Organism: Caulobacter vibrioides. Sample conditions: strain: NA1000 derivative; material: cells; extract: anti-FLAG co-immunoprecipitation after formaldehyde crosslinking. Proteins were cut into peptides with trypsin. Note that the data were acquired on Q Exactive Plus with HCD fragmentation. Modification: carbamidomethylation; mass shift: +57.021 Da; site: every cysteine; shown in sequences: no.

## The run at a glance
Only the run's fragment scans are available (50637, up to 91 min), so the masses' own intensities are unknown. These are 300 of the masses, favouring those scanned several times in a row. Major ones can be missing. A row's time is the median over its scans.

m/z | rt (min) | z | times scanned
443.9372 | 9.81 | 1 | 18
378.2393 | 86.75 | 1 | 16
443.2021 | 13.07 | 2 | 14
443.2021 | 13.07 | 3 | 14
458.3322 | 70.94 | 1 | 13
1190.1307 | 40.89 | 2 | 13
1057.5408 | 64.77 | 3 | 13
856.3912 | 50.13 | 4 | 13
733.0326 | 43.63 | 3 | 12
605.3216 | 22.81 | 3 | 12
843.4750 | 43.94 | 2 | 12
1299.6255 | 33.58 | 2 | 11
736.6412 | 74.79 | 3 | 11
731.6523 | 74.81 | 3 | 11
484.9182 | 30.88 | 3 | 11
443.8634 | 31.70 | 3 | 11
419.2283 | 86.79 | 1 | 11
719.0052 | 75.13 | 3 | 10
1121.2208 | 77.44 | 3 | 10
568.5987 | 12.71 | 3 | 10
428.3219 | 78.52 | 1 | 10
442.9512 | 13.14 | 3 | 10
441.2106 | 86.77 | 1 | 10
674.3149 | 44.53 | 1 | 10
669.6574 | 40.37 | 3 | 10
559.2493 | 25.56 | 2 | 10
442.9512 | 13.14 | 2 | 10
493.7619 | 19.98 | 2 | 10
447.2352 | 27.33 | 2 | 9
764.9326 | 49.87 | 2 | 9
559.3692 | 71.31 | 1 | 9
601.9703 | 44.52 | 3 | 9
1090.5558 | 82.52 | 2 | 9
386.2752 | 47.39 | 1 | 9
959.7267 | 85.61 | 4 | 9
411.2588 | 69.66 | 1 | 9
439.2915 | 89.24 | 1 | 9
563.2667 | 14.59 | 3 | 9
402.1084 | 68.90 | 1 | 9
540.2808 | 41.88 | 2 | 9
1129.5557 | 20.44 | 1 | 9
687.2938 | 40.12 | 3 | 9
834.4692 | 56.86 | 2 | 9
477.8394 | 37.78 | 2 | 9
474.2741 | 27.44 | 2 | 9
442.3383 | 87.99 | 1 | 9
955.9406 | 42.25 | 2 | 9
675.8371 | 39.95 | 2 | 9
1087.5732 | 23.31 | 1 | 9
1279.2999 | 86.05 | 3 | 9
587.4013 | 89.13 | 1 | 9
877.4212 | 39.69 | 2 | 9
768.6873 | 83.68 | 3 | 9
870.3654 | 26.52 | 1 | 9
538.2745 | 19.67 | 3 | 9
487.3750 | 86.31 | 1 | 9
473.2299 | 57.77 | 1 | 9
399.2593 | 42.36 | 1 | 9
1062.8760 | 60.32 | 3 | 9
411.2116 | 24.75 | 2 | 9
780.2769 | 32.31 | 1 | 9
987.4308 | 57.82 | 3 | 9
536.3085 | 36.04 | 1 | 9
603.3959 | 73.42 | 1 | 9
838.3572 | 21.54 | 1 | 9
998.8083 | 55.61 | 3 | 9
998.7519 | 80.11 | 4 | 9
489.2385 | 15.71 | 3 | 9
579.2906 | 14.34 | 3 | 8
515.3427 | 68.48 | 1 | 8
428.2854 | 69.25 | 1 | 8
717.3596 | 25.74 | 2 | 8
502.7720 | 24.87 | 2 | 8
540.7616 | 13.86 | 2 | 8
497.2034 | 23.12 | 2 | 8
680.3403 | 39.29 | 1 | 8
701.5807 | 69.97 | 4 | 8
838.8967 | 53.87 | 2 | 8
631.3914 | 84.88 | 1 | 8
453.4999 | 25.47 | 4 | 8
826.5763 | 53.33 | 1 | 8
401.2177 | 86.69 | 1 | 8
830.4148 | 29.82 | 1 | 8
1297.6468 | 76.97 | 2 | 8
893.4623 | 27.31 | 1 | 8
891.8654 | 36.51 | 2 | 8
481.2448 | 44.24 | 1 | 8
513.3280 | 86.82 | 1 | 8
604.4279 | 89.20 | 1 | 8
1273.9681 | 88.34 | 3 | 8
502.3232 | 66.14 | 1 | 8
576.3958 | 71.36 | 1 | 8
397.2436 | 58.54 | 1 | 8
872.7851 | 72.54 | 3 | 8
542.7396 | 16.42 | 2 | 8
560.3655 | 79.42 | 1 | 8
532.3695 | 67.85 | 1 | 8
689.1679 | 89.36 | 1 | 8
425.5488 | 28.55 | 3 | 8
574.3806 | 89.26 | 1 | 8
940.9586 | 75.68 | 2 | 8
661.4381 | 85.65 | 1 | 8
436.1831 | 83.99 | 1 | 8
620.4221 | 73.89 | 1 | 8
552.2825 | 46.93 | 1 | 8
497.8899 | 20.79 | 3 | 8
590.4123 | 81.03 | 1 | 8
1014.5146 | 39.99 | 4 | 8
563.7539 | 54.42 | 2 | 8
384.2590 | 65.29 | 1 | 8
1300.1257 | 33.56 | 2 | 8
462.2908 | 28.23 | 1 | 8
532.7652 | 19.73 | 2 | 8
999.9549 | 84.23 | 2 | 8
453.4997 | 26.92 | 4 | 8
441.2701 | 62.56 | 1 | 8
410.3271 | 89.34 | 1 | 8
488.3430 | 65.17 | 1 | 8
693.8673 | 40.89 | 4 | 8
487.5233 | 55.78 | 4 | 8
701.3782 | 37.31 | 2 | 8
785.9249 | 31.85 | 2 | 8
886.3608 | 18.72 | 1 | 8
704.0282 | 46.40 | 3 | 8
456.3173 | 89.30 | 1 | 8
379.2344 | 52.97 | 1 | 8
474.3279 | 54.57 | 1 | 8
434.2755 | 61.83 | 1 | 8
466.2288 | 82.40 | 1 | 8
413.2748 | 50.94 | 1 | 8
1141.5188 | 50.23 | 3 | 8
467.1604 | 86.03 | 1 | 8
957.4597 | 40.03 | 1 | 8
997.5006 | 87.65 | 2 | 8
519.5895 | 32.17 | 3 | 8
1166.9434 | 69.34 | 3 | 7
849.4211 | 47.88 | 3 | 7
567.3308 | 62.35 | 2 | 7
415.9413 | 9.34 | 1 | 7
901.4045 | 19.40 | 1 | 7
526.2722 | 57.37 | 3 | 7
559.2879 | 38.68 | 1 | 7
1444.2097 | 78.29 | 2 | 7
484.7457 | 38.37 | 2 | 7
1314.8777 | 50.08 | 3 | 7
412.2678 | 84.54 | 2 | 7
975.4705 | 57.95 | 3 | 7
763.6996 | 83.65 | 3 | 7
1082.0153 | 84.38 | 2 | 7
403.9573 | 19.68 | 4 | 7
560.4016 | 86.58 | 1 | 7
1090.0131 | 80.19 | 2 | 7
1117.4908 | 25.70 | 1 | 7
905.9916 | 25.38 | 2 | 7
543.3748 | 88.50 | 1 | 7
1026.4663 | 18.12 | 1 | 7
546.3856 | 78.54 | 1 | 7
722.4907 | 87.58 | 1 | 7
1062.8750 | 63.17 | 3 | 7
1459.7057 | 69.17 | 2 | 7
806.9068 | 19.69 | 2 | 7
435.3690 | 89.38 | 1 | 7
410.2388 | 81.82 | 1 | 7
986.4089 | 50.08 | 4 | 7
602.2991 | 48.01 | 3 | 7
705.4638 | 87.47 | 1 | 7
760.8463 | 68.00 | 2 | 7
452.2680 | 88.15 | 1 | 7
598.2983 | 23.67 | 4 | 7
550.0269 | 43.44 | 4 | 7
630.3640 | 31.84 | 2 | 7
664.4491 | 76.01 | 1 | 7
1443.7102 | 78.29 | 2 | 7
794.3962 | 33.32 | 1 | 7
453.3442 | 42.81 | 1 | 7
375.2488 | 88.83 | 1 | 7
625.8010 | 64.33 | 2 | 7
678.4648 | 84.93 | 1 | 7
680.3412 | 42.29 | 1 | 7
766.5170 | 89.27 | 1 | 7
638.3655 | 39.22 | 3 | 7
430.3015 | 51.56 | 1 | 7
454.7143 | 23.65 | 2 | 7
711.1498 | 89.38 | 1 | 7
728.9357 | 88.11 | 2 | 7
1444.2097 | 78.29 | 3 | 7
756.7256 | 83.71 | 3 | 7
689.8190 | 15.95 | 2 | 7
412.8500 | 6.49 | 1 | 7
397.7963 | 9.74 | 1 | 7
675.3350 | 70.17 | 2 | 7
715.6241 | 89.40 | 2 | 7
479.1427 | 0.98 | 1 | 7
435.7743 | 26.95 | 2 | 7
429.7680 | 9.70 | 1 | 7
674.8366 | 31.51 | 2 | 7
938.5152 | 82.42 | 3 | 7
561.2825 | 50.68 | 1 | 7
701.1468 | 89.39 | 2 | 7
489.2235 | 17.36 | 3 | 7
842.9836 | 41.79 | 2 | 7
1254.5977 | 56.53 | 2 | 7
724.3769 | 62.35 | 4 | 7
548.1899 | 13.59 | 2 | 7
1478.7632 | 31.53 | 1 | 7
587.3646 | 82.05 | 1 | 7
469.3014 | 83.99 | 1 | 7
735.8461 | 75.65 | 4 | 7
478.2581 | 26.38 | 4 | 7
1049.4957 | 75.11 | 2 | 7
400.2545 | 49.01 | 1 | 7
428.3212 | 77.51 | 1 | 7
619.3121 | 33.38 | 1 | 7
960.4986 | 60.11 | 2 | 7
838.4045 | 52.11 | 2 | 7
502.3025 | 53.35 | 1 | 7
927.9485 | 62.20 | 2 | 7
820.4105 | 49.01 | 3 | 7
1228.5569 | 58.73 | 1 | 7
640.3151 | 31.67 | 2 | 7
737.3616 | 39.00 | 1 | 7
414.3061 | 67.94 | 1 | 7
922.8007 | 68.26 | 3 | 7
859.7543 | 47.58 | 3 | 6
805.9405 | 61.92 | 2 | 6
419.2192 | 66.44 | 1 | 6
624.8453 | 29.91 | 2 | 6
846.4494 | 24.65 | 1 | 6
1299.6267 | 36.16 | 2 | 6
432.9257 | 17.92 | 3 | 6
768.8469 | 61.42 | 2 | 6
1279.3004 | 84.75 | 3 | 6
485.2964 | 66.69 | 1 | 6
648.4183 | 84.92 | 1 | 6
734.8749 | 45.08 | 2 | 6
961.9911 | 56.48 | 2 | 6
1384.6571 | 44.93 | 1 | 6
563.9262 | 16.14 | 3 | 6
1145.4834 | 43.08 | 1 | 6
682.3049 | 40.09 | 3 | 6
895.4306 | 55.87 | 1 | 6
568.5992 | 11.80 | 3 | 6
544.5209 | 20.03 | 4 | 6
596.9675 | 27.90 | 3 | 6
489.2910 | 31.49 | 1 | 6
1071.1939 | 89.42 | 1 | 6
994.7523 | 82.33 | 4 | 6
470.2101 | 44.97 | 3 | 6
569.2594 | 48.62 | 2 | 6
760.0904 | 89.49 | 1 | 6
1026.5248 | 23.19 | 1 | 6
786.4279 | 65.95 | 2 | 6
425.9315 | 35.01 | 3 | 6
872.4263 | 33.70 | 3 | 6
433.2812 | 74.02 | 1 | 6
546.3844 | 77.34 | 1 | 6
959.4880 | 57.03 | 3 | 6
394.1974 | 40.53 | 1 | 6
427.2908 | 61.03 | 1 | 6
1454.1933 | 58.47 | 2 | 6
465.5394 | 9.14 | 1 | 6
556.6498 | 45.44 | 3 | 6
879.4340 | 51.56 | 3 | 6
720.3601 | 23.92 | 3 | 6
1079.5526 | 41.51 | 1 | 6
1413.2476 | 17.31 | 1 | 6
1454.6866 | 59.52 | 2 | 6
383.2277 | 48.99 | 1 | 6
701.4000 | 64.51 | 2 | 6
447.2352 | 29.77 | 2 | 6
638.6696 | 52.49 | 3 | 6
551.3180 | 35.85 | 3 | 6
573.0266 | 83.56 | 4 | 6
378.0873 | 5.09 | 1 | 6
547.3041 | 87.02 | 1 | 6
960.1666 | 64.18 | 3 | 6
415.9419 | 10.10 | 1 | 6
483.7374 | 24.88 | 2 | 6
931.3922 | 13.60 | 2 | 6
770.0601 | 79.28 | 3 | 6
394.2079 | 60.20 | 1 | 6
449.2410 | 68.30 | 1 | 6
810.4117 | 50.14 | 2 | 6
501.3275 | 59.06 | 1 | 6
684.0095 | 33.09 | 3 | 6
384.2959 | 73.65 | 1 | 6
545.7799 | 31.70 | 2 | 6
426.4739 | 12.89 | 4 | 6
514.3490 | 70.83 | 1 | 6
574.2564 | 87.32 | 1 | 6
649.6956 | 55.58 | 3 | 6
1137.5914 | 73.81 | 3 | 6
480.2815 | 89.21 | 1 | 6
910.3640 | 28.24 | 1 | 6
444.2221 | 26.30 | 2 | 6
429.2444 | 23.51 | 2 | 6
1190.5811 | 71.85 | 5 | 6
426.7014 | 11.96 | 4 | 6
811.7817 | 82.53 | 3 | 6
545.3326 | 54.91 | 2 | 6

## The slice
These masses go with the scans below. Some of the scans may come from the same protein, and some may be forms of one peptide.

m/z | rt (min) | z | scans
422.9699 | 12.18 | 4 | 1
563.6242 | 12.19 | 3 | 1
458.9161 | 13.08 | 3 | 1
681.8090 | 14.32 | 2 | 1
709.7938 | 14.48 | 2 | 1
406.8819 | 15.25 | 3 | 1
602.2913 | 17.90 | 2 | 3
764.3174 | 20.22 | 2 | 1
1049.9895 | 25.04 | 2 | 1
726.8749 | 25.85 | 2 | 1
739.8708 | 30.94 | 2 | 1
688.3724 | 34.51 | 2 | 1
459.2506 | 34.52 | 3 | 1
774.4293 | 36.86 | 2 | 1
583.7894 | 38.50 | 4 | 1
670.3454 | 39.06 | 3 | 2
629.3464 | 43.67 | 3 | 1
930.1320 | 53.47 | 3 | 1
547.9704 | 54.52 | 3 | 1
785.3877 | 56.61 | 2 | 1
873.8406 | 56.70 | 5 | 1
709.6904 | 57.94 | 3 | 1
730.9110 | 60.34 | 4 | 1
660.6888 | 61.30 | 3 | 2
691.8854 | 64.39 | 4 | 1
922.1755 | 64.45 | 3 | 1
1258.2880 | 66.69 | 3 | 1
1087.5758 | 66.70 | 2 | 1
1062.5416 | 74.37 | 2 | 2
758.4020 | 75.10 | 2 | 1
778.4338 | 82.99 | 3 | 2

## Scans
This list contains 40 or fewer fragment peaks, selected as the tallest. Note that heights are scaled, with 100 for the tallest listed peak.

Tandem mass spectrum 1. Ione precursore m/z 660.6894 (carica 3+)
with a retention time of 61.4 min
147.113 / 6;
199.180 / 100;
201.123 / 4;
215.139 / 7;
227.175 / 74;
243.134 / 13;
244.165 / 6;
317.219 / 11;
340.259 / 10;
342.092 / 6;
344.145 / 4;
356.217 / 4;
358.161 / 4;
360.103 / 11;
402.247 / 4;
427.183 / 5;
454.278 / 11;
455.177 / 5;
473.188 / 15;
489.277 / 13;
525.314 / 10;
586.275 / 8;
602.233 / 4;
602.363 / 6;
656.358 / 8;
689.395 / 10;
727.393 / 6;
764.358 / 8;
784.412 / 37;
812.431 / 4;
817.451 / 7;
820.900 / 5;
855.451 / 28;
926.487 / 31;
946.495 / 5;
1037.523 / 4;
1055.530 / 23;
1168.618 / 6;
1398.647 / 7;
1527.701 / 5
First choice: ILIIEDDLEAAGAMAHGLK, 99%
Protein: Two-component response regulator (CCNA_02845, A0A0H3CD88)
Peak assignments: 147.113 y1; 199.180 a2; 215.139 internal IE-CO; 227.175 b2; 243.134 internal IE; 317.219 y3; 340.259 b3; 342.092 internal EDD-H2O; 344.145 internal DDL; 356.217 internal IIE; 358.161 internal IED; 360.103 internal EDD; 454.278 y4; 473.188 internal IEDD; 525.314 y5; 656.358 y6; 727.393 y7; 764.358 y15^2; 784.412 y8; 820.900 y16^2; 855.451 y9; 926.487 y10; 1037.523 y11-H2O; 1055.530 y11; 1168.618 y12; 1527.701 y15

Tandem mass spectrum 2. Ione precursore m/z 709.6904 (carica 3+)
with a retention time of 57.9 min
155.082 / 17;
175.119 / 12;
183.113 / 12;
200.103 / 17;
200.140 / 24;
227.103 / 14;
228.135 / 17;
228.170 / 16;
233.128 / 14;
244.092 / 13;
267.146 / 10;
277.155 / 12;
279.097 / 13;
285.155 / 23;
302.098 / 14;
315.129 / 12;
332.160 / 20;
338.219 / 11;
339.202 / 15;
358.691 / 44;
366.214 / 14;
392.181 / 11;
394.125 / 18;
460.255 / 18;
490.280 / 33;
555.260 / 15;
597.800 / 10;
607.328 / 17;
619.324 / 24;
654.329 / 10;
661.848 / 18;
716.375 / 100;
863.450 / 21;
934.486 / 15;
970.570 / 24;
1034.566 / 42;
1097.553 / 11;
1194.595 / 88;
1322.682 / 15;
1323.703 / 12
First choice: AGADDYLVKPYAFPELMAR, 99%
Protein: Two-component response regulator (CCNA_02845, A0A0H3CD88)
Peak assignments: 175.119 y1; 200.103 b3; 227.103 internal PE; 228.170 internal VK; 244.092 internal GAD; 277.155 internal YL; 279.097 internal DY; 302.098 internal ADD; 315.129 b4; 332.160 internal PYA; 358.691 y6^2; 392.181 internal DYL; 394.125 internal DDY; 460.255 internal KPYA; 490.280 y4; 597.800 y10^2; 619.324 y5; 661.848 y11^2; 716.375 y6; 863.450 y7; 934.486 y8; 1097.553 y9; 1194.595 y10; 1322.682 y11
Likely co-fragmented peptide: QVGVPALVVFM[Oxidation]NK/2 at m/z 709.40, with 228.135 b2; 285.155 b3; 555.260 y4; 654.329 y5; 1034.566 y9

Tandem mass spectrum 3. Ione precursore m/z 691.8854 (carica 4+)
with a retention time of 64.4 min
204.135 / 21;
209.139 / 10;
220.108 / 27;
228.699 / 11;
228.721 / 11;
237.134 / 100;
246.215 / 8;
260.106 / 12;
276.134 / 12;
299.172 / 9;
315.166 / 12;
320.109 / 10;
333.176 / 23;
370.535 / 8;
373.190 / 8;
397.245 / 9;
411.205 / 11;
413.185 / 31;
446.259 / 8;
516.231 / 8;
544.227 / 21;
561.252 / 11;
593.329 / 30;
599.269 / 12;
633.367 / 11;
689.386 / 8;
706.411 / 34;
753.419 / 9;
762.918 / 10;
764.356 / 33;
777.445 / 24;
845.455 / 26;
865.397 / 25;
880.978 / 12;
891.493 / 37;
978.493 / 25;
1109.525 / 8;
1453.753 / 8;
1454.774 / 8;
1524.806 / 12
First choice: VHPSLVPLDHPLAQAGGALNALFIEGK, 90%
Protein: Homoserine dehydrogenase (CCNA_01447, A0A0H3C7Y3)
Peak assignments: 204.135 y2; 209.139 a2; 237.134 b2; 299.172 internal ALN; 315.166 y3-H2O; 333.176 y3; 397.245 internal PSLV; 446.259 y4; 593.329 y5; 633.367 b6; 689.386 y6-NH3; 706.411 y6; 777.445 y7; 845.455 b17^2; 880.978 b18^2; 891.493 y8
Likely co-fragmented peptide: FGAMLTPDDYVR/2 at m/z 692.83, with 276.134 b3; 764.356 y6; 978.493 y8; 1109.525 y9

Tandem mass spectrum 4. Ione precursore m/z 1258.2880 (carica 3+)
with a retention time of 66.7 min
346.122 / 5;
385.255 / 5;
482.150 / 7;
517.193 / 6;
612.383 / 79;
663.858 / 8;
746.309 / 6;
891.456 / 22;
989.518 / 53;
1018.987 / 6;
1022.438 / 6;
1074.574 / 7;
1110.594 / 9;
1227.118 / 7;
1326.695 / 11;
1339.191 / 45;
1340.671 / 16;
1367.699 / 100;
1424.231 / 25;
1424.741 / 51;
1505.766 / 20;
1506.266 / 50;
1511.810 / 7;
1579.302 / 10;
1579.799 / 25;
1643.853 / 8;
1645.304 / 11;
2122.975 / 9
First choice: VGNSEEFYLGPETMAGLPVGPSVDTGGRDLDGGLPIR, 90%
Protein: L-lysine 6-oxidase (CCNA_00591, A0A0H3C436)
Peak assignments: 346.122 internal SEE; 385.255 y3; 612.383 y6; 663.858 y13^2; 746.309 b7-NH3; 891.456 y18^2; 989.518 y20^2; 1022.438 b9-NH3; 1074.574 y22^2; 1326.695 y13; 1339.191 y27^2; 1367.699 y28^2; 1424.231 y29^2; 1424.741 y29^2+i; 1505.766 y30^2; 1506.266 y30^2+i; 1579.302 y31^2; 1579.799 y31^2+i

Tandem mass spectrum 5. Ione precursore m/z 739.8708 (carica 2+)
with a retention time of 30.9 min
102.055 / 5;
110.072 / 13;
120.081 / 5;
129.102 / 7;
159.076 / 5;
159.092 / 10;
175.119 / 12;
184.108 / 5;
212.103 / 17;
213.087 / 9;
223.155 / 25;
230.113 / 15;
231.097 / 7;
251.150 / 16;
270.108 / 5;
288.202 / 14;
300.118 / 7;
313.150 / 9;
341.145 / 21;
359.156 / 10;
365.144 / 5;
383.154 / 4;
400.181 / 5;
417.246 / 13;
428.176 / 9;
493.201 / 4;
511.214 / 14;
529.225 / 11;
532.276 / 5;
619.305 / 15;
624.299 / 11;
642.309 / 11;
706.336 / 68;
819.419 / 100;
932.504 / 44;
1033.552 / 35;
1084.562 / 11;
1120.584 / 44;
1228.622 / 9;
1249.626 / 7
First choice: AGTESTIISSDELR, 99%
Protein: L-lysine 6-oxidase (CCNA_00591, A0A0H3C436)
Peak assignments: 102.055 Imm-E; 159.076 internal GT; 175.119 y1; 212.103 b3-H2O; 213.087 internal TE-H2O; 230.113 b3; 231.097 internal TE; 288.202 y2; 341.145 b4-H2O; 359.156 b4; 417.246 y3; 428.176 b5-H2O; 529.225 b6-H2O; 532.276 y4; 619.305 y5; 642.309 b7-H2O; 706.336 y6; 819.419 y7; 932.504 y8; 1033.552 y9; 1120.584 y10; 1249.626 y11

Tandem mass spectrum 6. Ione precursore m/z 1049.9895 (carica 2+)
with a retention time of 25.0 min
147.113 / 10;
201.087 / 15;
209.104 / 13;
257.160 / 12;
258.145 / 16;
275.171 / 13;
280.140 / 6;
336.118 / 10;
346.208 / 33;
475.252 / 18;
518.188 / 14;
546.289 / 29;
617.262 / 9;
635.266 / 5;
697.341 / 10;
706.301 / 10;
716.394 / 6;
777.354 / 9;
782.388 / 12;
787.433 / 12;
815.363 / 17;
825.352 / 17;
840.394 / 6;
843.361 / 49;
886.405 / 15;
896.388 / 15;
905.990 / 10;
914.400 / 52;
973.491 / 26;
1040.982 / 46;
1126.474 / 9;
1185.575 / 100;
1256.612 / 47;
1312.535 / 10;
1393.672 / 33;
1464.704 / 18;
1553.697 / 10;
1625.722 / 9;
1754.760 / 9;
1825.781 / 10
First choice: EAGYDVAHAPDGEAGLAEAQK, 99%
Protein: Two-component response regulator (CCNA_02845, A0A0H3CD88)
Peak assignments: 147.113 y1; 201.087 b2; 209.104 internal AH; 257.160 y2-H2O; 258.145 y2-NH3; 275.171 y2; 280.140 internal AHA; 336.118 internal GYD; 346.208 y3; 475.252 y4; 518.188 b5-H2O; 546.289 y5; 617.262 b6-H2O; 635.266 b6; 697.341 y14^2; 706.301 b7; 716.394 y7; 777.354 b16^2; 782.388 y16^2; 787.433 y8; 815.363 a8; 825.352 b8-H2O; 843.361 b8; 886.405 a9; 896.388 b9-H2O; 914.400 b9; 973.491 y10; 1040.982 precursor-H2O^2; 1126.474 b11; 1185.575 y12; 1256.612 y13; 1312.535 b13; 1393.672 y14; 1464.704 y15; 1553.697 b16

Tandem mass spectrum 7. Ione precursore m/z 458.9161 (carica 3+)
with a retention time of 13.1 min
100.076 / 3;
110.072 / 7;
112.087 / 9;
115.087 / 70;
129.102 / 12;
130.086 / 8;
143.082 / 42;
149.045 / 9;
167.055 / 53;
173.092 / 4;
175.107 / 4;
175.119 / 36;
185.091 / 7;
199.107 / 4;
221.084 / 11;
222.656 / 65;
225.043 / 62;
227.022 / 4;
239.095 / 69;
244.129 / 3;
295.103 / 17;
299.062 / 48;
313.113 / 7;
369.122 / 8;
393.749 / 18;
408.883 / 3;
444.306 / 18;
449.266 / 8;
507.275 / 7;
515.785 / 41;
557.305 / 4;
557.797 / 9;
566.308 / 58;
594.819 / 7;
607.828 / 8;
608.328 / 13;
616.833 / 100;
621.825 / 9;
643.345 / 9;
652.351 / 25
First choice: AATTDEVKDLRR, 99%
Protein: Transposase (CCNA_00661, A0A0H3C6B3)
Peak assignments: 112.087 Imm-R-NH3; 115.087 a2; 143.082 b2; 173.092 internal AT; 175.119 y1; 222.656 y3^2; 244.129 b3; 393.749 y6^2; 444.306 y3; 449.266 y7-H2O^2; 507.275 y8-NH3^2; 515.785 y8^2; 557.305 y9-H2O^2; 557.797 y9-NH3^2; 566.308 y9^2; 607.828 y10-H2O^2; 608.328 y10-H2O^2+i; 616.833 y10^2; 643.345 y11-H2O^2; 652.351 y11^2

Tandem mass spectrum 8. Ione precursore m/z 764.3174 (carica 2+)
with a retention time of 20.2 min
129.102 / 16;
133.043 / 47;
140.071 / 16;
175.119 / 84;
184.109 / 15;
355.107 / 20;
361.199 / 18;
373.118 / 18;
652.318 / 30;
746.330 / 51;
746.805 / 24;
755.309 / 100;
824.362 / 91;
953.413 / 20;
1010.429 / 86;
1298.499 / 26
First choice: QTCQGEGDQYWR, 99%
Protein: TIGR02301 family protein (CCNA_03486, A0A0H3CF25)
Peak assignments: 133.043 Imm-C(cam); 175.119 y1; 361.199 y2; 373.118 b3-NH3; 652.318 y4; 755.309 precursor-H2O^2; 824.362 y6; 953.413 y7; 1010.429 y8; 1298.499 y10

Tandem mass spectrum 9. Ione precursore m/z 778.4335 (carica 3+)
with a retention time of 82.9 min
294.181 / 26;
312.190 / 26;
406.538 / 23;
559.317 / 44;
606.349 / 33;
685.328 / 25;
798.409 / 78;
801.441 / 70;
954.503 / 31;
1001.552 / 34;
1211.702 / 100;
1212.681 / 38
First choice: FHDTALLVGPAPLTVLEGVLDR, 90%
Protein: DUF885 domain-containing protein (CCNA_03148, A0A0H3CAV8)
Peak assignments: 294.181 internal PLT-H2O; 312.190 internal PLT; 559.317 y5; 606.349 y11^2; 685.328 b6; 798.409 b7; 801.441 y7; 954.503 b9; 1001.552 y9; 1211.702 y11

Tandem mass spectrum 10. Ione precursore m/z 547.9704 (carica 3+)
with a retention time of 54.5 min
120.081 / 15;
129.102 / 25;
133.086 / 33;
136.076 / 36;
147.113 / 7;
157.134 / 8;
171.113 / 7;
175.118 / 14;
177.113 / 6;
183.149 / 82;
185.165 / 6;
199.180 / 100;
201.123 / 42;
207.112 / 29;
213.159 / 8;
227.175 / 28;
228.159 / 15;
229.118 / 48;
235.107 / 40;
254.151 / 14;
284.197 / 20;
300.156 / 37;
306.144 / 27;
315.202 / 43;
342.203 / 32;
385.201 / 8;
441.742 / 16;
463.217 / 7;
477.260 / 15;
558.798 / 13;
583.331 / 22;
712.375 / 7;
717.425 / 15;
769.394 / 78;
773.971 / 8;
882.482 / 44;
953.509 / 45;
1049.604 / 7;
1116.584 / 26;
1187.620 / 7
First choice: LLDIAYALGESHALR, 99%
Protein: TIGR02301 family protein (CCNA_03486, A0A0H3CF25)
Peak assignments: 136.076 Imm-Y; 171.113 internal LG; 175.118 y1; 199.180 a2; 201.123 internal LD-CO; 207.112 internal AY-CO; 227.175 b2; 229.118 internal LD; 235.107 internal AY; 300.156 internal DIA; 306.144 internal AYA; 342.203 b3; 385.201 y7^2; 441.742 y8^2; 463.217 internal DIAY; 477.260 y9^2; 558.798 y10^2; 583.331 y5; 712.375 y6; 769.394 y7; 882.482 y8; 953.509 y9; 1116.584 y10; 1187.620 y11

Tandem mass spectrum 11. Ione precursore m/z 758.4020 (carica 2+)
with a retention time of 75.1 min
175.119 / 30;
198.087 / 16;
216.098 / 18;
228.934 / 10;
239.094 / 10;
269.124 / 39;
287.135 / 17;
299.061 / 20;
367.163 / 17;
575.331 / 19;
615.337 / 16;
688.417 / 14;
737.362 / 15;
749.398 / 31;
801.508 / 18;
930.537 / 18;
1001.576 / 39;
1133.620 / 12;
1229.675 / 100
First choice: QSAPMAEILGLMVR, 99%
Protein: Cobaltochelatase subunit CobT (CCNA_00708, A0A0H3C7M1)
Peak assignments: 175.119 y1; 198.087 b2-H2O; 216.098 b2; 269.124 b3-H2O; 287.135 b3; 367.163 b4-NH3; 575.331 y5; 615.337 y11^2; 688.417 y6; 749.398 precursor-H2O^2; 801.508 y7; 930.537 y8; 1001.576 y9; 1229.675 y11

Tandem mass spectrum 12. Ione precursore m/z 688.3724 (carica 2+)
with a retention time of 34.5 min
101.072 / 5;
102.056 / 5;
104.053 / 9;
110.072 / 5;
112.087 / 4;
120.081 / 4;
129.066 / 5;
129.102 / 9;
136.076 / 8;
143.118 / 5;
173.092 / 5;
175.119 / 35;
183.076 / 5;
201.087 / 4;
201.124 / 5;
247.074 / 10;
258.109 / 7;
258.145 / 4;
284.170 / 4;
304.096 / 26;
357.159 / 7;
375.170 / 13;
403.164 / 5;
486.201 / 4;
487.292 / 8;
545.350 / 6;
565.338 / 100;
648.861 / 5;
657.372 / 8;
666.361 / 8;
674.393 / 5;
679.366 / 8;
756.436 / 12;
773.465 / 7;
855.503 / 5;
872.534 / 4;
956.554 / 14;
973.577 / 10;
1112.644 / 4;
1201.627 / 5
First choice: MDGVTVVETLRR, 99%
Protein: Two-component response regulator (CCNA_02845, A0A0H3CD88)
Peak assignments: 102.056 Imm-E; 104.053 Imm-M; 112.087 Imm-R-NH3; 175.119 y1; 201.124 internal VT; 247.074 b2; 258.145 internal GVT; 304.096 b3; 375.170 a4; 403.164 b4; 486.201 b5-H2O; 487.292 y8^2; 545.350 y4; 565.338 y10^2; 657.372 y5-NH3; 674.393 y5; 679.366 precursor-H2O^2; 756.436 y6-NH3; 773.465 y6; 855.503 y7-NH3; 872.534 y7; 956.554 y8-NH3; 973.577 y8; 1112.644 y10-NH3; 1201.627 b11

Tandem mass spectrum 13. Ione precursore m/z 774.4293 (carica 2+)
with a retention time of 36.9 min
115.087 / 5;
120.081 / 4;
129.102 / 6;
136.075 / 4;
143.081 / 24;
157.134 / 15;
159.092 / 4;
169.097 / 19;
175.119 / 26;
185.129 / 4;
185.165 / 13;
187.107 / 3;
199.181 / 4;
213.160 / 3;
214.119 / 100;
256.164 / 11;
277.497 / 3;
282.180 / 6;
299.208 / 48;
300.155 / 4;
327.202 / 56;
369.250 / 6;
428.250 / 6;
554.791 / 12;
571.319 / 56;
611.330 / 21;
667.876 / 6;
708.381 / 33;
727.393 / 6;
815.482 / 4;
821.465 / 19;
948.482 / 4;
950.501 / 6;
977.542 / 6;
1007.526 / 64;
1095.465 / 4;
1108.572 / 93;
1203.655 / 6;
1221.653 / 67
First choice: AAAILTGEIHPALDR, 99%
Protein: DUF885 domain-containing protein (CCNA_03148, A0A0H3CAV8)
Peak assignments: 115.087 a2; 143.081 b2; 157.134 internal AI-CO; 169.097 internal PA; 175.119 y1; 185.129 internal AI; 214.119 b3; 256.164 internal AAI; 282.180 internal PAL; 299.208 a4; 300.155 internal GEI; 327.202 b4; 369.250 internal AAIL; 554.791 y10^2; 571.319 y5; 611.330 y11^2; 667.876 y12^2; 708.381 y6; 727.393 b8; 821.465 y7; 950.501 y8; 977.542 b10; 1007.526 y9; 1108.572 y10; 1203.655 y11-H2O; 1221.653 y11

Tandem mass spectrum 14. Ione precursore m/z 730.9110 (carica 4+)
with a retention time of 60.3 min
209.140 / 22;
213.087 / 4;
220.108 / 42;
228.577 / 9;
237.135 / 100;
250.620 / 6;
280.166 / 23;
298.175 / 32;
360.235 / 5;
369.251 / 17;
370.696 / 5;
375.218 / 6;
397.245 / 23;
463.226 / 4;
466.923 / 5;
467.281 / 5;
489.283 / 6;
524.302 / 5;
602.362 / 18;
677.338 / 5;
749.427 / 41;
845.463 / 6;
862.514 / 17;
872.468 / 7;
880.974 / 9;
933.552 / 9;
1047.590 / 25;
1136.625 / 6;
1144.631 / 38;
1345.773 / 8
Against scan 3, this peptide measures about 156.10 Da heavier. Shared peaks include scan 3's b2, b17^2 and b18^2. Moved by the same mass: scan 3's y2 to 360.235 (y3 here), y3 to 489.283 (y4 here), y4 to 602.362 (y5 here), y5 to 749.427 (y6 here), y6 to 862.514 (y7 here).
First choice: VHPSLVPLDHPLAQAGGALNALFIEGKR, 90%
Protein: Homoserine dehydrogenase (CCNA_01447, A0A0H3C7Y3)
Peak assignments: 209.140 a2; 237.135 b2; 280.166 internal PSL-H2O; 298.175 internal PSL; 360.235 y3; 375.218 y6^2; 397.245 internal PSLV; 467.281 y8^2; 489.283 y4; 524.302 y9^2; 602.362 y5; 749.427 y6; 845.463 b17^2; 862.514 y7; 872.468 b18-NH3^2; 880.974 b18^2; 933.552 y8; 1047.590 y9; 1144.631 y22^2; 1345.773 y13

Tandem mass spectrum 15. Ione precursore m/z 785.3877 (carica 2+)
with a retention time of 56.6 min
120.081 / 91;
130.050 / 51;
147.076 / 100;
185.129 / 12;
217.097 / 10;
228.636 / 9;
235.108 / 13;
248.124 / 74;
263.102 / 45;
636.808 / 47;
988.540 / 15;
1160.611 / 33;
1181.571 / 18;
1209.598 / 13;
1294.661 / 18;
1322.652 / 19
First choice: FDFGDGARPFVLTQ, 90%
Protein: DUF885 domain-containing protein (CCNA_03148, A0A0H3CAV8)
Peak assignments: 120.081 Imm-F; 130.050 y1-NH3; 147.076 y1; 235.108 a2; 248.124 y2; 263.102 b2; 1160.611 y11; 1294.661 a12; 1322.652 b12

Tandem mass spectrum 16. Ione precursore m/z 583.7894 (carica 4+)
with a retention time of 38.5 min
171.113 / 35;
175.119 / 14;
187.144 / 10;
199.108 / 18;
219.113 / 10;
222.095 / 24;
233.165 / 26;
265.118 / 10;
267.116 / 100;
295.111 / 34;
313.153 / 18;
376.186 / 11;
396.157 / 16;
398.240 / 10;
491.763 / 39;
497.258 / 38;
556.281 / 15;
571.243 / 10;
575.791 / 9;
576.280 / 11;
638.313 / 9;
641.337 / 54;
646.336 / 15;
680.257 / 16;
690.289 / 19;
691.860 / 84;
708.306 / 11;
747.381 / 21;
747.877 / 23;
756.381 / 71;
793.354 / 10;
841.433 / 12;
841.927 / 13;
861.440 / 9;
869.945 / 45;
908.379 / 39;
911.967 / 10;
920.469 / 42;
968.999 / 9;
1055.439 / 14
First choice: MYTPTGGIETLGELRTDQHGR, 99%
Protein: L-lysine 6-oxidase (CCNA_00591, A0A0H3C436)
Peak assignments: 171.113 internal GI; 175.119 y1; 199.108 internal TP; 265.118 internal YT; 267.116 a2; 295.111 b2; 313.153 internal PTGG; 396.157 b3; 491.763 y8^2; 497.258 y4; 556.281 y9^2; 575.791 y10-H2O^2; 576.280 y10-NH3^2; 641.337 y11^2; 646.336 y18^3; 690.289 b7-H2O; 691.860 y12^2; 708.306 b7; 747.381 y13-H2O^2; 747.877 y13-H2O^2+i; 756.381 y13^2; 841.433 y15^2; 869.945 y16^2; 920.469 y17^2; 968.999 y18^2
Likely co-fragmented peptide: IFDISDDGMR/2 at m/z 584.77, with 376.186 b3; 793.354 y7; 908.379 y8; 1055.439 y9

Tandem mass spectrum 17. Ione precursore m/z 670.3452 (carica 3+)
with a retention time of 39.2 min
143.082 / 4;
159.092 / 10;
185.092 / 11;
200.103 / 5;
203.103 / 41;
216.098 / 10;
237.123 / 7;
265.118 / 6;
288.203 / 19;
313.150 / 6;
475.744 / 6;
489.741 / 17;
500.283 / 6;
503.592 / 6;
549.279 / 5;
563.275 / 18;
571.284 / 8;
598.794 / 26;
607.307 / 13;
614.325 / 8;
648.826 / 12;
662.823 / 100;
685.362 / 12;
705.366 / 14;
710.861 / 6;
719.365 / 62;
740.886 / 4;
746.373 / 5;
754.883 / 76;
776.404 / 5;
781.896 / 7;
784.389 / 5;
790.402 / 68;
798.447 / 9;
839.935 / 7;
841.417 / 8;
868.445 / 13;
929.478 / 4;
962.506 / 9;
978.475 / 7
First choice: not identified

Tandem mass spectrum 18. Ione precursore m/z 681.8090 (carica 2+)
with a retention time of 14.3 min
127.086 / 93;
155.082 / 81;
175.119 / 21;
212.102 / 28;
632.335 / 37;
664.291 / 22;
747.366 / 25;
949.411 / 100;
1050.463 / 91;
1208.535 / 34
First choice: GPGTTSDDLGETGR, 99%
Protein: L-lysine 6-oxidase (CCNA_00591, A0A0H3C436)
Peak assignments: 127.086 a2; 155.082 b2; 175.119 y1; 212.102 b3; 632.335 y6; 747.366 y7; 949.411 y9; 1050.463 y10; 1208.535 y12

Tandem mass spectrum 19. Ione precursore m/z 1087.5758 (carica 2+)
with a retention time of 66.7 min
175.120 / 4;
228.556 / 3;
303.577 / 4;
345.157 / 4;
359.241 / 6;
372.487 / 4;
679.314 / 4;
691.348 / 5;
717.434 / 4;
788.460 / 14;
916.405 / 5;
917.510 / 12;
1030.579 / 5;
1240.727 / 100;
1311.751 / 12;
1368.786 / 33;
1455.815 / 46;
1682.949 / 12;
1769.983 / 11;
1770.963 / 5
First choice: FAGESGGLSGAPLLEASTAVLAR, 99%
Protein: Dihydroorotate dehydrogenase (quinone) (CCNA_00562, A0A0H3C744)
Peak assignments: 175.120 y1; 359.241 y3; 717.434 y7; 788.460 y8; 916.405 b11-H2O; 917.510 y9; 1030.579 y10; 1240.727 y12; 1311.751 y13; 1368.786 y14; 1455.815 y15; 1682.949 y18; 1769.983 y19

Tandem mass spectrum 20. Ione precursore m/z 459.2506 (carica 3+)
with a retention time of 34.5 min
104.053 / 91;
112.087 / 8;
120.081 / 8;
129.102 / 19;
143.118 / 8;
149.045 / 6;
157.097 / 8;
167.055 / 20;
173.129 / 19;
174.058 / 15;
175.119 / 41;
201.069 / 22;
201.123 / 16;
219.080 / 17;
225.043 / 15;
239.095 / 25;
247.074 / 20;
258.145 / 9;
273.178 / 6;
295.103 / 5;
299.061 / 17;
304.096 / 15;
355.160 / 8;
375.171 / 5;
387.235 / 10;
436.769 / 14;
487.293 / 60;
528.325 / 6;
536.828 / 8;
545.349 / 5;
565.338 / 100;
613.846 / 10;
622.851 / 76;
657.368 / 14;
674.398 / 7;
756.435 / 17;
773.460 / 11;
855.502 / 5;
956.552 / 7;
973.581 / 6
The same neutral mass as scan 12, in a different charge state and at about the same time. Recurring here: scan 12's b3, y1, y4, y5, y6, y8, y8^2 and y10^2.
First choice: MDGVTVVETLRR, 99%
Protein: Two-component response regulator (CCNA_02845, A0A0H3CD88)
Peak assignments: 104.053 Imm-M; 112.087 Imm-R-NH3; 129.102 internal GV-CO; 157.097 internal GV; 173.129 internal VT-CO; 175.119 y1; 201.123 internal VT; 219.080 a2; 247.074 b2; 258.145 internal GVT; 273.178 y4^2; 304.096 b3; 387.235 y6^2; 436.769 y7^2; 487.293 y8^2; 528.325 y4-NH3; 536.828 y9^2; 545.349 y4; 565.338 y10^2; 613.846 y11-H2O^2; 622.851 y11^2; 657.368 y5-NH3; 674.398 y5; 756.435 y6-NH3; 773.460 y6; 855.502 y7-NH3; 956.552 y8-NH3; 973.581 y8

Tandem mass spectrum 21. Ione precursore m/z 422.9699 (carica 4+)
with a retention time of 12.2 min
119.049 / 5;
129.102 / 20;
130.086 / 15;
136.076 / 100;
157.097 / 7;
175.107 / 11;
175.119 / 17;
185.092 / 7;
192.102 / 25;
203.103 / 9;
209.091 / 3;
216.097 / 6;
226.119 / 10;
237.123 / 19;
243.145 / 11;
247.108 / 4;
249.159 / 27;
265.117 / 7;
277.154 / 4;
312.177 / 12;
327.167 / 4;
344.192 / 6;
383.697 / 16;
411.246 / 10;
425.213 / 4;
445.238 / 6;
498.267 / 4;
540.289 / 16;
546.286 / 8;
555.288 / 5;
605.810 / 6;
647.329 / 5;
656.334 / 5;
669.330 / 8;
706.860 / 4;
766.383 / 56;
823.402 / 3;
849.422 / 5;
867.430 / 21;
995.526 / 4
First choice: IYTTTNKTPEEVHR, 99%
Protein: DUF885 domain-containing protein (CCNA_03148, A0A0H3CAV8)
Peak assignments: 136.076 Imm-Y; 175.107 internal TT-CO; 175.119 y1; 185.092 internal TT-H2O; 203.103 internal TT; 216.097 internal TN; 237.123 internal YT-CO; 243.145 internal NK; 247.108 internal YT-H2O; 249.159 a2; 265.117 internal YT; 277.154 b2; 312.177 y2; 344.192 internal TNK; 383.697 y6^2; 411.246 y3; 425.213 y7-H2O^2; 445.238 internal TTNK; 498.267 y8^2; 540.289 y4; 546.286 y9-H2O^2; 555.288 y9^2; 605.810 y10^2; 647.329 y11-H2O^2; 656.334 y11^2; 669.330 y5; 706.860 y12^2; 766.383 y6; 849.422 y7-H2O; 867.430 y7; 995.526 y8

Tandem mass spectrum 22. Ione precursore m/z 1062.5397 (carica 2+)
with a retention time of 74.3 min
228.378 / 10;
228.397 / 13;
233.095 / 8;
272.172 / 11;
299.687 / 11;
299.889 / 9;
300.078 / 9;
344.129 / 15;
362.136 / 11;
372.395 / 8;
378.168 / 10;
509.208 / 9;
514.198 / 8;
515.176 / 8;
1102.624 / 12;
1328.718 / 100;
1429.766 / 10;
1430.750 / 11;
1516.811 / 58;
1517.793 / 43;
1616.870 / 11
First choice: MTEFVSTPEGLELASLFPR, 90%
Protein: Xre-family transcriptional regulator (CCNA_02415, A0A0H3C9Q5)
Peak assignments: 233.095 b2; 272.172 y2; 344.129 b3-H2O; 362.136 b3; 378.168 internal TEF; 509.208 b4; 1102.624 y10; 1328.718 y12; 1429.766 y13; 1516.811 y14

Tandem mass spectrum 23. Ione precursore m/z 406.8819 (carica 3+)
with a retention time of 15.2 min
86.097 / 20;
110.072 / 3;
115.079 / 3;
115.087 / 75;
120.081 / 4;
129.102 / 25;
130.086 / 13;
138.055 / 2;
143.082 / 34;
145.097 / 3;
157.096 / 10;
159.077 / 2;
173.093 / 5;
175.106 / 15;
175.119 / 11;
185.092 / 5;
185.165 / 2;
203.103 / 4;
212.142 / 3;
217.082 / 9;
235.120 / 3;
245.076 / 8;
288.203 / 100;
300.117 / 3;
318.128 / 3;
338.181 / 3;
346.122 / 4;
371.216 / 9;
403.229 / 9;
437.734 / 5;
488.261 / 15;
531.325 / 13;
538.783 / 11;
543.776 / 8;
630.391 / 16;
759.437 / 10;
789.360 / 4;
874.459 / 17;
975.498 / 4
Relative to scan 7, the neutral mass is about 156.10 Da lighter. The peaks in common include that scan's b2 and y1. Shifted by that mass, divided by the ion's charge: that scan's y3 to 288.203 (y2 here), y8^2 to 437.734 (y7^2 here), y9^2 to 488.261 (y8^2 here), y10^2 to 538.783 (y9^2 here).
First choice: AATTDEVKDLR, 99%
Protein: Transposase (CCNA_00661, A0A0H3C6B3)
Peak assignments: 86.097 Imm-L/I; 115.087 a2; 143.082 b2; 145.097 internal AT-CO; 173.093 internal AT; 175.106 internal TT-CO; 175.119 y1; 185.092 internal TT-H2O; 203.103 internal TT; 217.082 internal TD; 245.076 internal DE; 288.203 y2; 300.117 internal TTD-H2O; 318.128 internal TTD; 346.122 internal TDE; 371.216 y6-H2O^2; 403.229 y3; 437.734 y7^2; 488.261 y8^2; 531.325 y4; 538.783 y9^2; 630.391 y5; 759.437 y6; 874.459 y7

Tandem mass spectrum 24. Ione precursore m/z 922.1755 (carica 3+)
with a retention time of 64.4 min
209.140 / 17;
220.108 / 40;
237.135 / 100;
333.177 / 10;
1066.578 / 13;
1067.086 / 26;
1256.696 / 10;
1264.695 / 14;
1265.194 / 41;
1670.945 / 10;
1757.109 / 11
Relative to scan 14, this peptide measures about 156.11 Da lighter. Shared peaks include that scan's b2. Moved by the same mass, divided by the ion's charge: scan 14's y4 to 333.177 (y3 here), y22^2 to 1066.578 (y21^2 here).
First choice: VHPSLVPLDHPLAQAGGALNALFIEGK, 60%; another sequence or form, 40%
Protein: Homoserine dehydrogenase (CCNA_01447, A0A0H3C7Y3), if the peptide is right
Peak assignments: 209.140 a2; 237.135 b2; 333.177 y3; 1066.578 y21^2; 1067.086 y21^2+i; 1264.695 y25^2; 1265.194 y25^2+i

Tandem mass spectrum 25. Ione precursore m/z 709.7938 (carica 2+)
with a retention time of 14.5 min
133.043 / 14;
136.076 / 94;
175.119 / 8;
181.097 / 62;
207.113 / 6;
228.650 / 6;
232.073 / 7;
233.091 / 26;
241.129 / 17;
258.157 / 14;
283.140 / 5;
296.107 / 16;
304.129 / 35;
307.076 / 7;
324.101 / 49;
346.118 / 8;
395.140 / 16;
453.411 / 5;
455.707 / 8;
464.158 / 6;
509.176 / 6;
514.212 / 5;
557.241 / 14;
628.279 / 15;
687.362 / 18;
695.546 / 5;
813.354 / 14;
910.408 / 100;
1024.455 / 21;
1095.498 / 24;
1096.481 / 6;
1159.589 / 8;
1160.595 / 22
First choice: YCANPGQACSYK, 99%
Protein: DUF885 domain-containing protein (CCNA_03148, A0A0H3CAV8)
Peak assignments: 133.043 Imm-C(cam); 136.076 Imm-Y; 232.073 internal CA; 283.140 internal ANP; 296.107 a2; 324.101 b2; 346.118 internal CAN; 395.140 b3; 455.707 y8^2; 509.176 b4; 514.212 internal PGQAC; 557.241 y4; 628.279 y5; 813.354 y7; 910.408 y8; 1024.455 y9; 1095.498 y10

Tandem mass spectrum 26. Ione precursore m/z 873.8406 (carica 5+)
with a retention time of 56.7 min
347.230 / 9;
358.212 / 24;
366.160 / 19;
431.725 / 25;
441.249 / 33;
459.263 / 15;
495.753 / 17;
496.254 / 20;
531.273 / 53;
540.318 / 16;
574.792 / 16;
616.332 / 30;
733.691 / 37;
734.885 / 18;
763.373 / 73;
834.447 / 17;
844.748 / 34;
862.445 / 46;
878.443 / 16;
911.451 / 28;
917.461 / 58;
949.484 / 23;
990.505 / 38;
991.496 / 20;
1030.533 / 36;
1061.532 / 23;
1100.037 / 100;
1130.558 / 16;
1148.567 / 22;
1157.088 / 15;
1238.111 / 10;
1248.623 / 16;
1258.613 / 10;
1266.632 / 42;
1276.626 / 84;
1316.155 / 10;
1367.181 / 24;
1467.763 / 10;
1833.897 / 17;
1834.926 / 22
First choice: RLDYSQVQASQPFLTVGYIPMHPGPDGIRPAPMEPGDVTK, 90%
Protein: L-lysine 6-oxidase (CCNA_00591, A0A0H3C436)
Peak assignments: 347.230 y3; 358.212 internal PFL; 366.160 internal PMH; 431.725 b7^2; 459.263 internal PFLT; 495.753 b8^2; 496.254 b8^2+i; 531.273 b9^2; 574.792 b10^2; 616.332 y6; 733.691 y21^3; 763.373 b6; 834.447 a7; 844.748 b22^3; 862.445 b7; 911.451 y26^3; 917.461 b16^2; 990.505 b8; 1030.533 y29^3; 1061.532 b9; 1100.037 y21^2; 1130.558 b10-H2O; 1148.567 b10; 1238.111 y23^2; 1248.623 a11; 1258.613 b11-H2O; 1266.632 b22^2; 1276.626 b11; 1316.155 y25^2; 1467.763 y14; 1833.897 y18

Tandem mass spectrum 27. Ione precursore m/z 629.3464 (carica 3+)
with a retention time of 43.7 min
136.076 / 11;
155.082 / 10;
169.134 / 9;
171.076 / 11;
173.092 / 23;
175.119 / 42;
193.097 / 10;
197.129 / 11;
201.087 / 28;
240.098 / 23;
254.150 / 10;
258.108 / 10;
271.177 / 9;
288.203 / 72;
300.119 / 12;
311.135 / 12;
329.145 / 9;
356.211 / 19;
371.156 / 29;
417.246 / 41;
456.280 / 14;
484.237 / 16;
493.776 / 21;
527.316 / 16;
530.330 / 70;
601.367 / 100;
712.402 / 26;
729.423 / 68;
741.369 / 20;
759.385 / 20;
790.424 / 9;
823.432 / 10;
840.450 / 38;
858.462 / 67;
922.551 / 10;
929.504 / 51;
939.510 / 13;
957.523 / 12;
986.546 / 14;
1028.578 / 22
First choice: ESTALKEVVAEQALEIR, 99%
Protein: Transposase (CCNA_00661, A0A0H3C6B3)
Peak assignments: 155.082 internal TA-H2O; 173.092 internal TA; 175.119 y1; 201.087 internal AE; 240.098 internal EQ-H2O; 258.108 internal EQ; 271.177 y2-NH3; 288.203 y2; 300.119 b3-H2O; 311.135 internal AEQ-H2O; 329.145 internal AEQ; 356.211 y6-H2O^2; 371.156 b4-H2O; 417.246 y3; 456.280 internal KEVV; 484.237 b5-H2O; 530.330 y4; 601.367 y5; 712.402 y6-NH3; 729.423 y6; 759.385 b7; 840.450 b8-H2O; 858.462 b8; 929.504 y8; 939.510 b9-H2O; 957.523 b9

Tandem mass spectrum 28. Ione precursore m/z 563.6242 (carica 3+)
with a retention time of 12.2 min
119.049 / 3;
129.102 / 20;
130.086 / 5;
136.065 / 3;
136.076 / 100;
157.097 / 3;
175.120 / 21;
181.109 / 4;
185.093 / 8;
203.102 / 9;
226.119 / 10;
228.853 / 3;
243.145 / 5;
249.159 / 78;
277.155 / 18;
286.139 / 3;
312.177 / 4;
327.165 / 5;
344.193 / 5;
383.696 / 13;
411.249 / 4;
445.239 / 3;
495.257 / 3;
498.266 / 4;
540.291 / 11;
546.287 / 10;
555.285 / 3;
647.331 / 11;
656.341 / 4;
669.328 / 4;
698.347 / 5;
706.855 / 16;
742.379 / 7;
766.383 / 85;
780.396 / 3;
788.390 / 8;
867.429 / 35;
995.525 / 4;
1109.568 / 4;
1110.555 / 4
Same neutral mass as scan 21, in a different charge state and at about the same time. Recurring here: scan 21's y6, y6^2, y7, y8, y8^2, y9^2, y11^2 and y12^2.
First choice: IYTTTNKTPEEVHR, 99%
Protein: DUF885 domain-containing protein (CCNA_03148, A0A0H3CAV8)
Peak assignments: 136.076 Imm-Y; 175.120 y1; 185.093 internal TT-H2O; 203.102 internal TT; 243.145 internal NK; 249.159 a2; 277.155 b2; 312.177 y2; 344.193 internal TNK; 383.696 y6^2; 411.249 y3; 445.239 internal TTNK; 498.266 y8^2; 540.291 y4; 546.287 y9-H2O^2; 555.285 y9^2; 647.331 y11-H2O^2; 656.341 y11^2; 669.328 y5; 698.347 y12-NH3^2; 706.855 y12^2; 766.383 y6; 788.390 y13^2; 867.429 y7; 995.525 y8; 1109.568 y9

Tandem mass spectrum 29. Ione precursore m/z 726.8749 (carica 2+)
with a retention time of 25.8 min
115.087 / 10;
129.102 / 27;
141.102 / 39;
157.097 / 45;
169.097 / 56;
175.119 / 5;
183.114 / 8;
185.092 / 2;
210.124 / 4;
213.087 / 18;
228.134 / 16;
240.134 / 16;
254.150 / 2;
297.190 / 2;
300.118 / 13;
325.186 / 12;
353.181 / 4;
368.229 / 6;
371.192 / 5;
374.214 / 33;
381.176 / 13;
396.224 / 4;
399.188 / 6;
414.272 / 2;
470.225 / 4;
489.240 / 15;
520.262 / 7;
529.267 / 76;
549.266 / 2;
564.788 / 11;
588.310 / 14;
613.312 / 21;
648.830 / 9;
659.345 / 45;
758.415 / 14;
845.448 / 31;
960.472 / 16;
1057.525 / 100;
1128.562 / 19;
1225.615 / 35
First choice: GVAPAPDSVAVDAGAR, 99%
Protein: TIGR02301 family protein (CCNA_03486, A0A0H3CF25)
Peak assignments: 129.102 a2; 141.102 internal AP-CO; 157.097 b2; 169.097 internal AP; 175.119 y1; 185.092 internal PD-CO; 210.124 b3-H2O; 213.087 internal PD; 228.134 b3; 240.134 internal APA; 297.190 a4; 300.118 internal PDS; 325.186 b4; 368.229 a5; 374.214 y4; 381.176 internal PAPD; 396.224 b5; 399.188 internal PDSV; 470.225 internal PDSVA; 489.240 y5; 520.262 y11-H2O^2; 529.267 y11^2; 564.788 y12^2; 588.310 y6; 613.312 y13^2; 648.830 y14^2; 659.345 y7; 758.415 y8; 845.448 y9; 960.472 y10; 1057.525 y11; 1128.562 y12; 1225.615 y13

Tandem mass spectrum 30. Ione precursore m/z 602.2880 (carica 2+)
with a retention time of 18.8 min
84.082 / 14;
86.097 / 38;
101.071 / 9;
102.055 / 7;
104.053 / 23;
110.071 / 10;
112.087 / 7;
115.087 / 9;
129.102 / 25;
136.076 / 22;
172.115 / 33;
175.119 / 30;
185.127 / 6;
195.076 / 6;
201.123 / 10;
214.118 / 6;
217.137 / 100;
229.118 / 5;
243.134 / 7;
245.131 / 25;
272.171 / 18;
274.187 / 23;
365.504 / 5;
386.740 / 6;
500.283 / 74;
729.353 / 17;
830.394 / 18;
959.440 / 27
First choice: MIETGGDPEVR, 99%
Protein: DUF885 domain-containing protein (CCNA_03148, A0A0H3CAV8)
Peak assignments: 86.097 Imm-L/I; 102.055 Imm-E; 104.053 Imm-M; 112.087 Imm-R-NH3; 175.119 y1; 201.123 internal EV-CO; 217.137 a2; 229.118 internal EV; 243.134 internal IE; 245.131 b2; 274.187 y2; 500.283 y4; 729.353 y7; 830.394 y8; 959.440 y9

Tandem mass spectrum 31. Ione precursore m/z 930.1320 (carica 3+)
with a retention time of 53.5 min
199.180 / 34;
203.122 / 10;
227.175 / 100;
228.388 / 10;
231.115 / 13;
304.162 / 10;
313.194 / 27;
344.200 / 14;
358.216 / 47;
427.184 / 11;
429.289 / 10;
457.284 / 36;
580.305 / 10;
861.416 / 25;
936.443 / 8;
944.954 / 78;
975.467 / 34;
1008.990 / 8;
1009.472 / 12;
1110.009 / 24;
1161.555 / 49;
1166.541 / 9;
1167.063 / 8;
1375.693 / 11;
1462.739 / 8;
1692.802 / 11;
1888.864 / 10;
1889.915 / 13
First choice: ILMVISDGAPVDDSTLSVNSGHYLER, 99%
Protein: Cobaltochelatase subunit CobT (CCNA_00708, A0A0H3C7M1)
Peak assignments: 199.180 a2; 203.122 internal MV-CO; 227.175 b2; 231.115 internal MV; 304.162 y2; 344.200 internal LMV; 358.216 b3; 427.184 internal PVDD; 429.289 a4; 457.284 b4; 580.305 y4; 861.416 y7; 936.443 y17-NH3^2; 944.954 y17^2; 975.467 y8; 1008.990 y19^2; 1110.009 y21^2; 1161.555 y10; 1166.541 y22^2; 1375.693 y12; 1462.739 y13; 1692.802 y15

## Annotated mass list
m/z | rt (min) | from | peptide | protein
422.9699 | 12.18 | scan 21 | IYTTTNKTPEEVHR | DUF885 domain-containing protein (A0A0H3CAV8)
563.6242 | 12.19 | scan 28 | IYTTTNKTPEEVHR | DUF885 domain-containing protein (A0A0H3CAV8)
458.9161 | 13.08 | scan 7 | AATTDEVKDLRR | Transposase (A0A0H3C6B3)
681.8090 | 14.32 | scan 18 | GPGTTSDDLGETGR | L-lysine 6-oxidase (A0A0H3C436)
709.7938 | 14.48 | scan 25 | YCANPGQACSYK | DUF885 domain-containing protein (A0A0H3CAV8)
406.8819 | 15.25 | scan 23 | AATTDEVKDLR | Transposase (A0A0H3C6B3)
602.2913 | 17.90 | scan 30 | MIETGGDPEVR | DUF885 domain-containing protein (A0A0H3CAV8)
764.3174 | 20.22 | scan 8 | QTCQGEGDQYWR | TIGR02301 family protein (A0A0H3CF25)
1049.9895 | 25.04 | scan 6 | EAGYDVAHAPDGEAGLAEAQK | Two-component response regulator (A0A0H3CD88)
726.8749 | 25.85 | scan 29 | GVAPAPDSVAVDAGAR | TIGR02301 family protein (A0A0H3CF25)
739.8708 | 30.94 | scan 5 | AGTESTIISSDELR | L-lysine 6-oxidase (A0A0H3C436)
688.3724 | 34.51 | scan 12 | MDGVTVVETLRR | Two-component response regulator (A0A0H3CD88)
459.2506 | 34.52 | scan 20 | MDGVTVVETLRR | Two-component response regulator (A0A0H3CD88)
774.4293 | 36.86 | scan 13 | AAAILTGEIHPALDR | DUF885 domain-containing protein (A0A0H3CAV8)
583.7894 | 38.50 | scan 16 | MYTPTGGIETLGELRTDQHGR | L-lysine 6-oxidase (A0A0H3C436)
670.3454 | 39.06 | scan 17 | no label | -
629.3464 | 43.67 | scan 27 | ESTALKEVVAEQALEIR | Transposase (A0A0H3C6B3)
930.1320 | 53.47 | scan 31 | ILMVISDGAPVDDSTLSVNSGHYLER | Cobaltochelatase subunit CobT (A0A0H3C7M1)
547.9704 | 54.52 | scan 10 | LLDIAYALGESHALR | TIGR02301 family protein (A0A0H3CF25)
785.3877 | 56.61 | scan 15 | FDFGDGARPFVLTQ | DUF885 domain-containing protein (A0A0H3CAV8)
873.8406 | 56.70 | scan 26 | RLDYSQVQASQPFLTVGYIPMHPGPDGIRPAPMEPGDVTK | L-lysine 6-oxidase (A0A0H3C436)
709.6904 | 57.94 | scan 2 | AGADDYLVKPYAFPELMAR | Two-component response regulator (A0A0H3CD88)
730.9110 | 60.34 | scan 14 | VHPSLVPLDHPLAQAGGALNALFIEGKR | Homoserine dehydrogenase (A0A0H3C7Y3)
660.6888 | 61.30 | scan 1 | ILIIEDDLEAAGAMAHGLK | Two-component response regulator (A0A0H3CD88)
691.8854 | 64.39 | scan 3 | VHPSLVPLDHPLAQAGGALNALFIEGK | Homoserine dehydrogenase (A0A0H3C7Y3)
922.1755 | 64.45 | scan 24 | VHPSLVPLDHPLAQAGGALNALFIEGK (uncertain) | Homoserine dehydrogenase (A0A0H3C7Y3), if the peptide is right
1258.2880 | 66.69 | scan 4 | VGNSEEFYLGPETMAGLPVGPSVDTGGRDLDGGLPIR | L-lysine 6-oxidase (A0A0H3C436)
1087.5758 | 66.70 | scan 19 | FAGESGGLSGAPLLEASTAVLAR | Dihydroorotate dehydrogenase (quinone) (A0A0H3C744)
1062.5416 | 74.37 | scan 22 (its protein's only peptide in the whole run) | MTEFVSTPEGLELASLFPR | Xre-family transcriptional regulator (A0A0H3C9Q5) (rests on one peptide)
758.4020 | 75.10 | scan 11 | QSAPMAEILGLMVR | Cobaltochelatase subunit CobT (A0A0H3C7M1)
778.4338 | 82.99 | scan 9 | FHDTALLVGPAPLTVLEGVLDR | DUF885 domain-containing protein (A0A0H3CAV8)

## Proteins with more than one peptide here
- Scans 1, 2, 6, 12 and 20: 4 peptides of Two-component response regulator (CCNA_02845, A0A0H3CD88). These scans cover residues 3-42, 57-68 and 93-111 of its 223 residues.
- Scans 3 and 14: 2 peptides of Homoserine dehydrogenase (CCNA_01447, A0A0H3C7Y3). These scans cover residues 264-291 of its 429 residues. Scan 24 may belong here too.
- Scans 4, 5, 16, 18 and 26: 5 peptides of L-lysine 6-oxidase (CCNA_00591, A0A0H3C436). These scans cover residues 17-67, 222-242, 517-556 and 616-629 of its 687 residues.
- Scans 7, 23 and 27: 3 peptides of Transposase (CCNA_00661, A0A0H3C6B3). These scans cover residues 102-130 of its 144 residues.
- Scans 8, 10 and 29: 3 peptides of TIGR02301 family protein (CCNA_03486, A0A0H3CF25). These scans cover residues 32-58 and 127-142 of its 142 residues.
- Scans 9, 13, 15, 21, 25, 28 and 30: 6 peptides of DUF885 domain-containing protein (CCNA_03148, A0A0H3CAV8). These scans cover residues 125-138, 236-250, 284-297, 518-528, 536-547 and 573-594 of its 597 residues.
- Scans 11 and 31: 2 peptides of Cobaltochelatase subunit CobT (CCNA_00708, A0A0H3C7M1). These scans cover residues 140-153 and 530-555 of its 642 residues.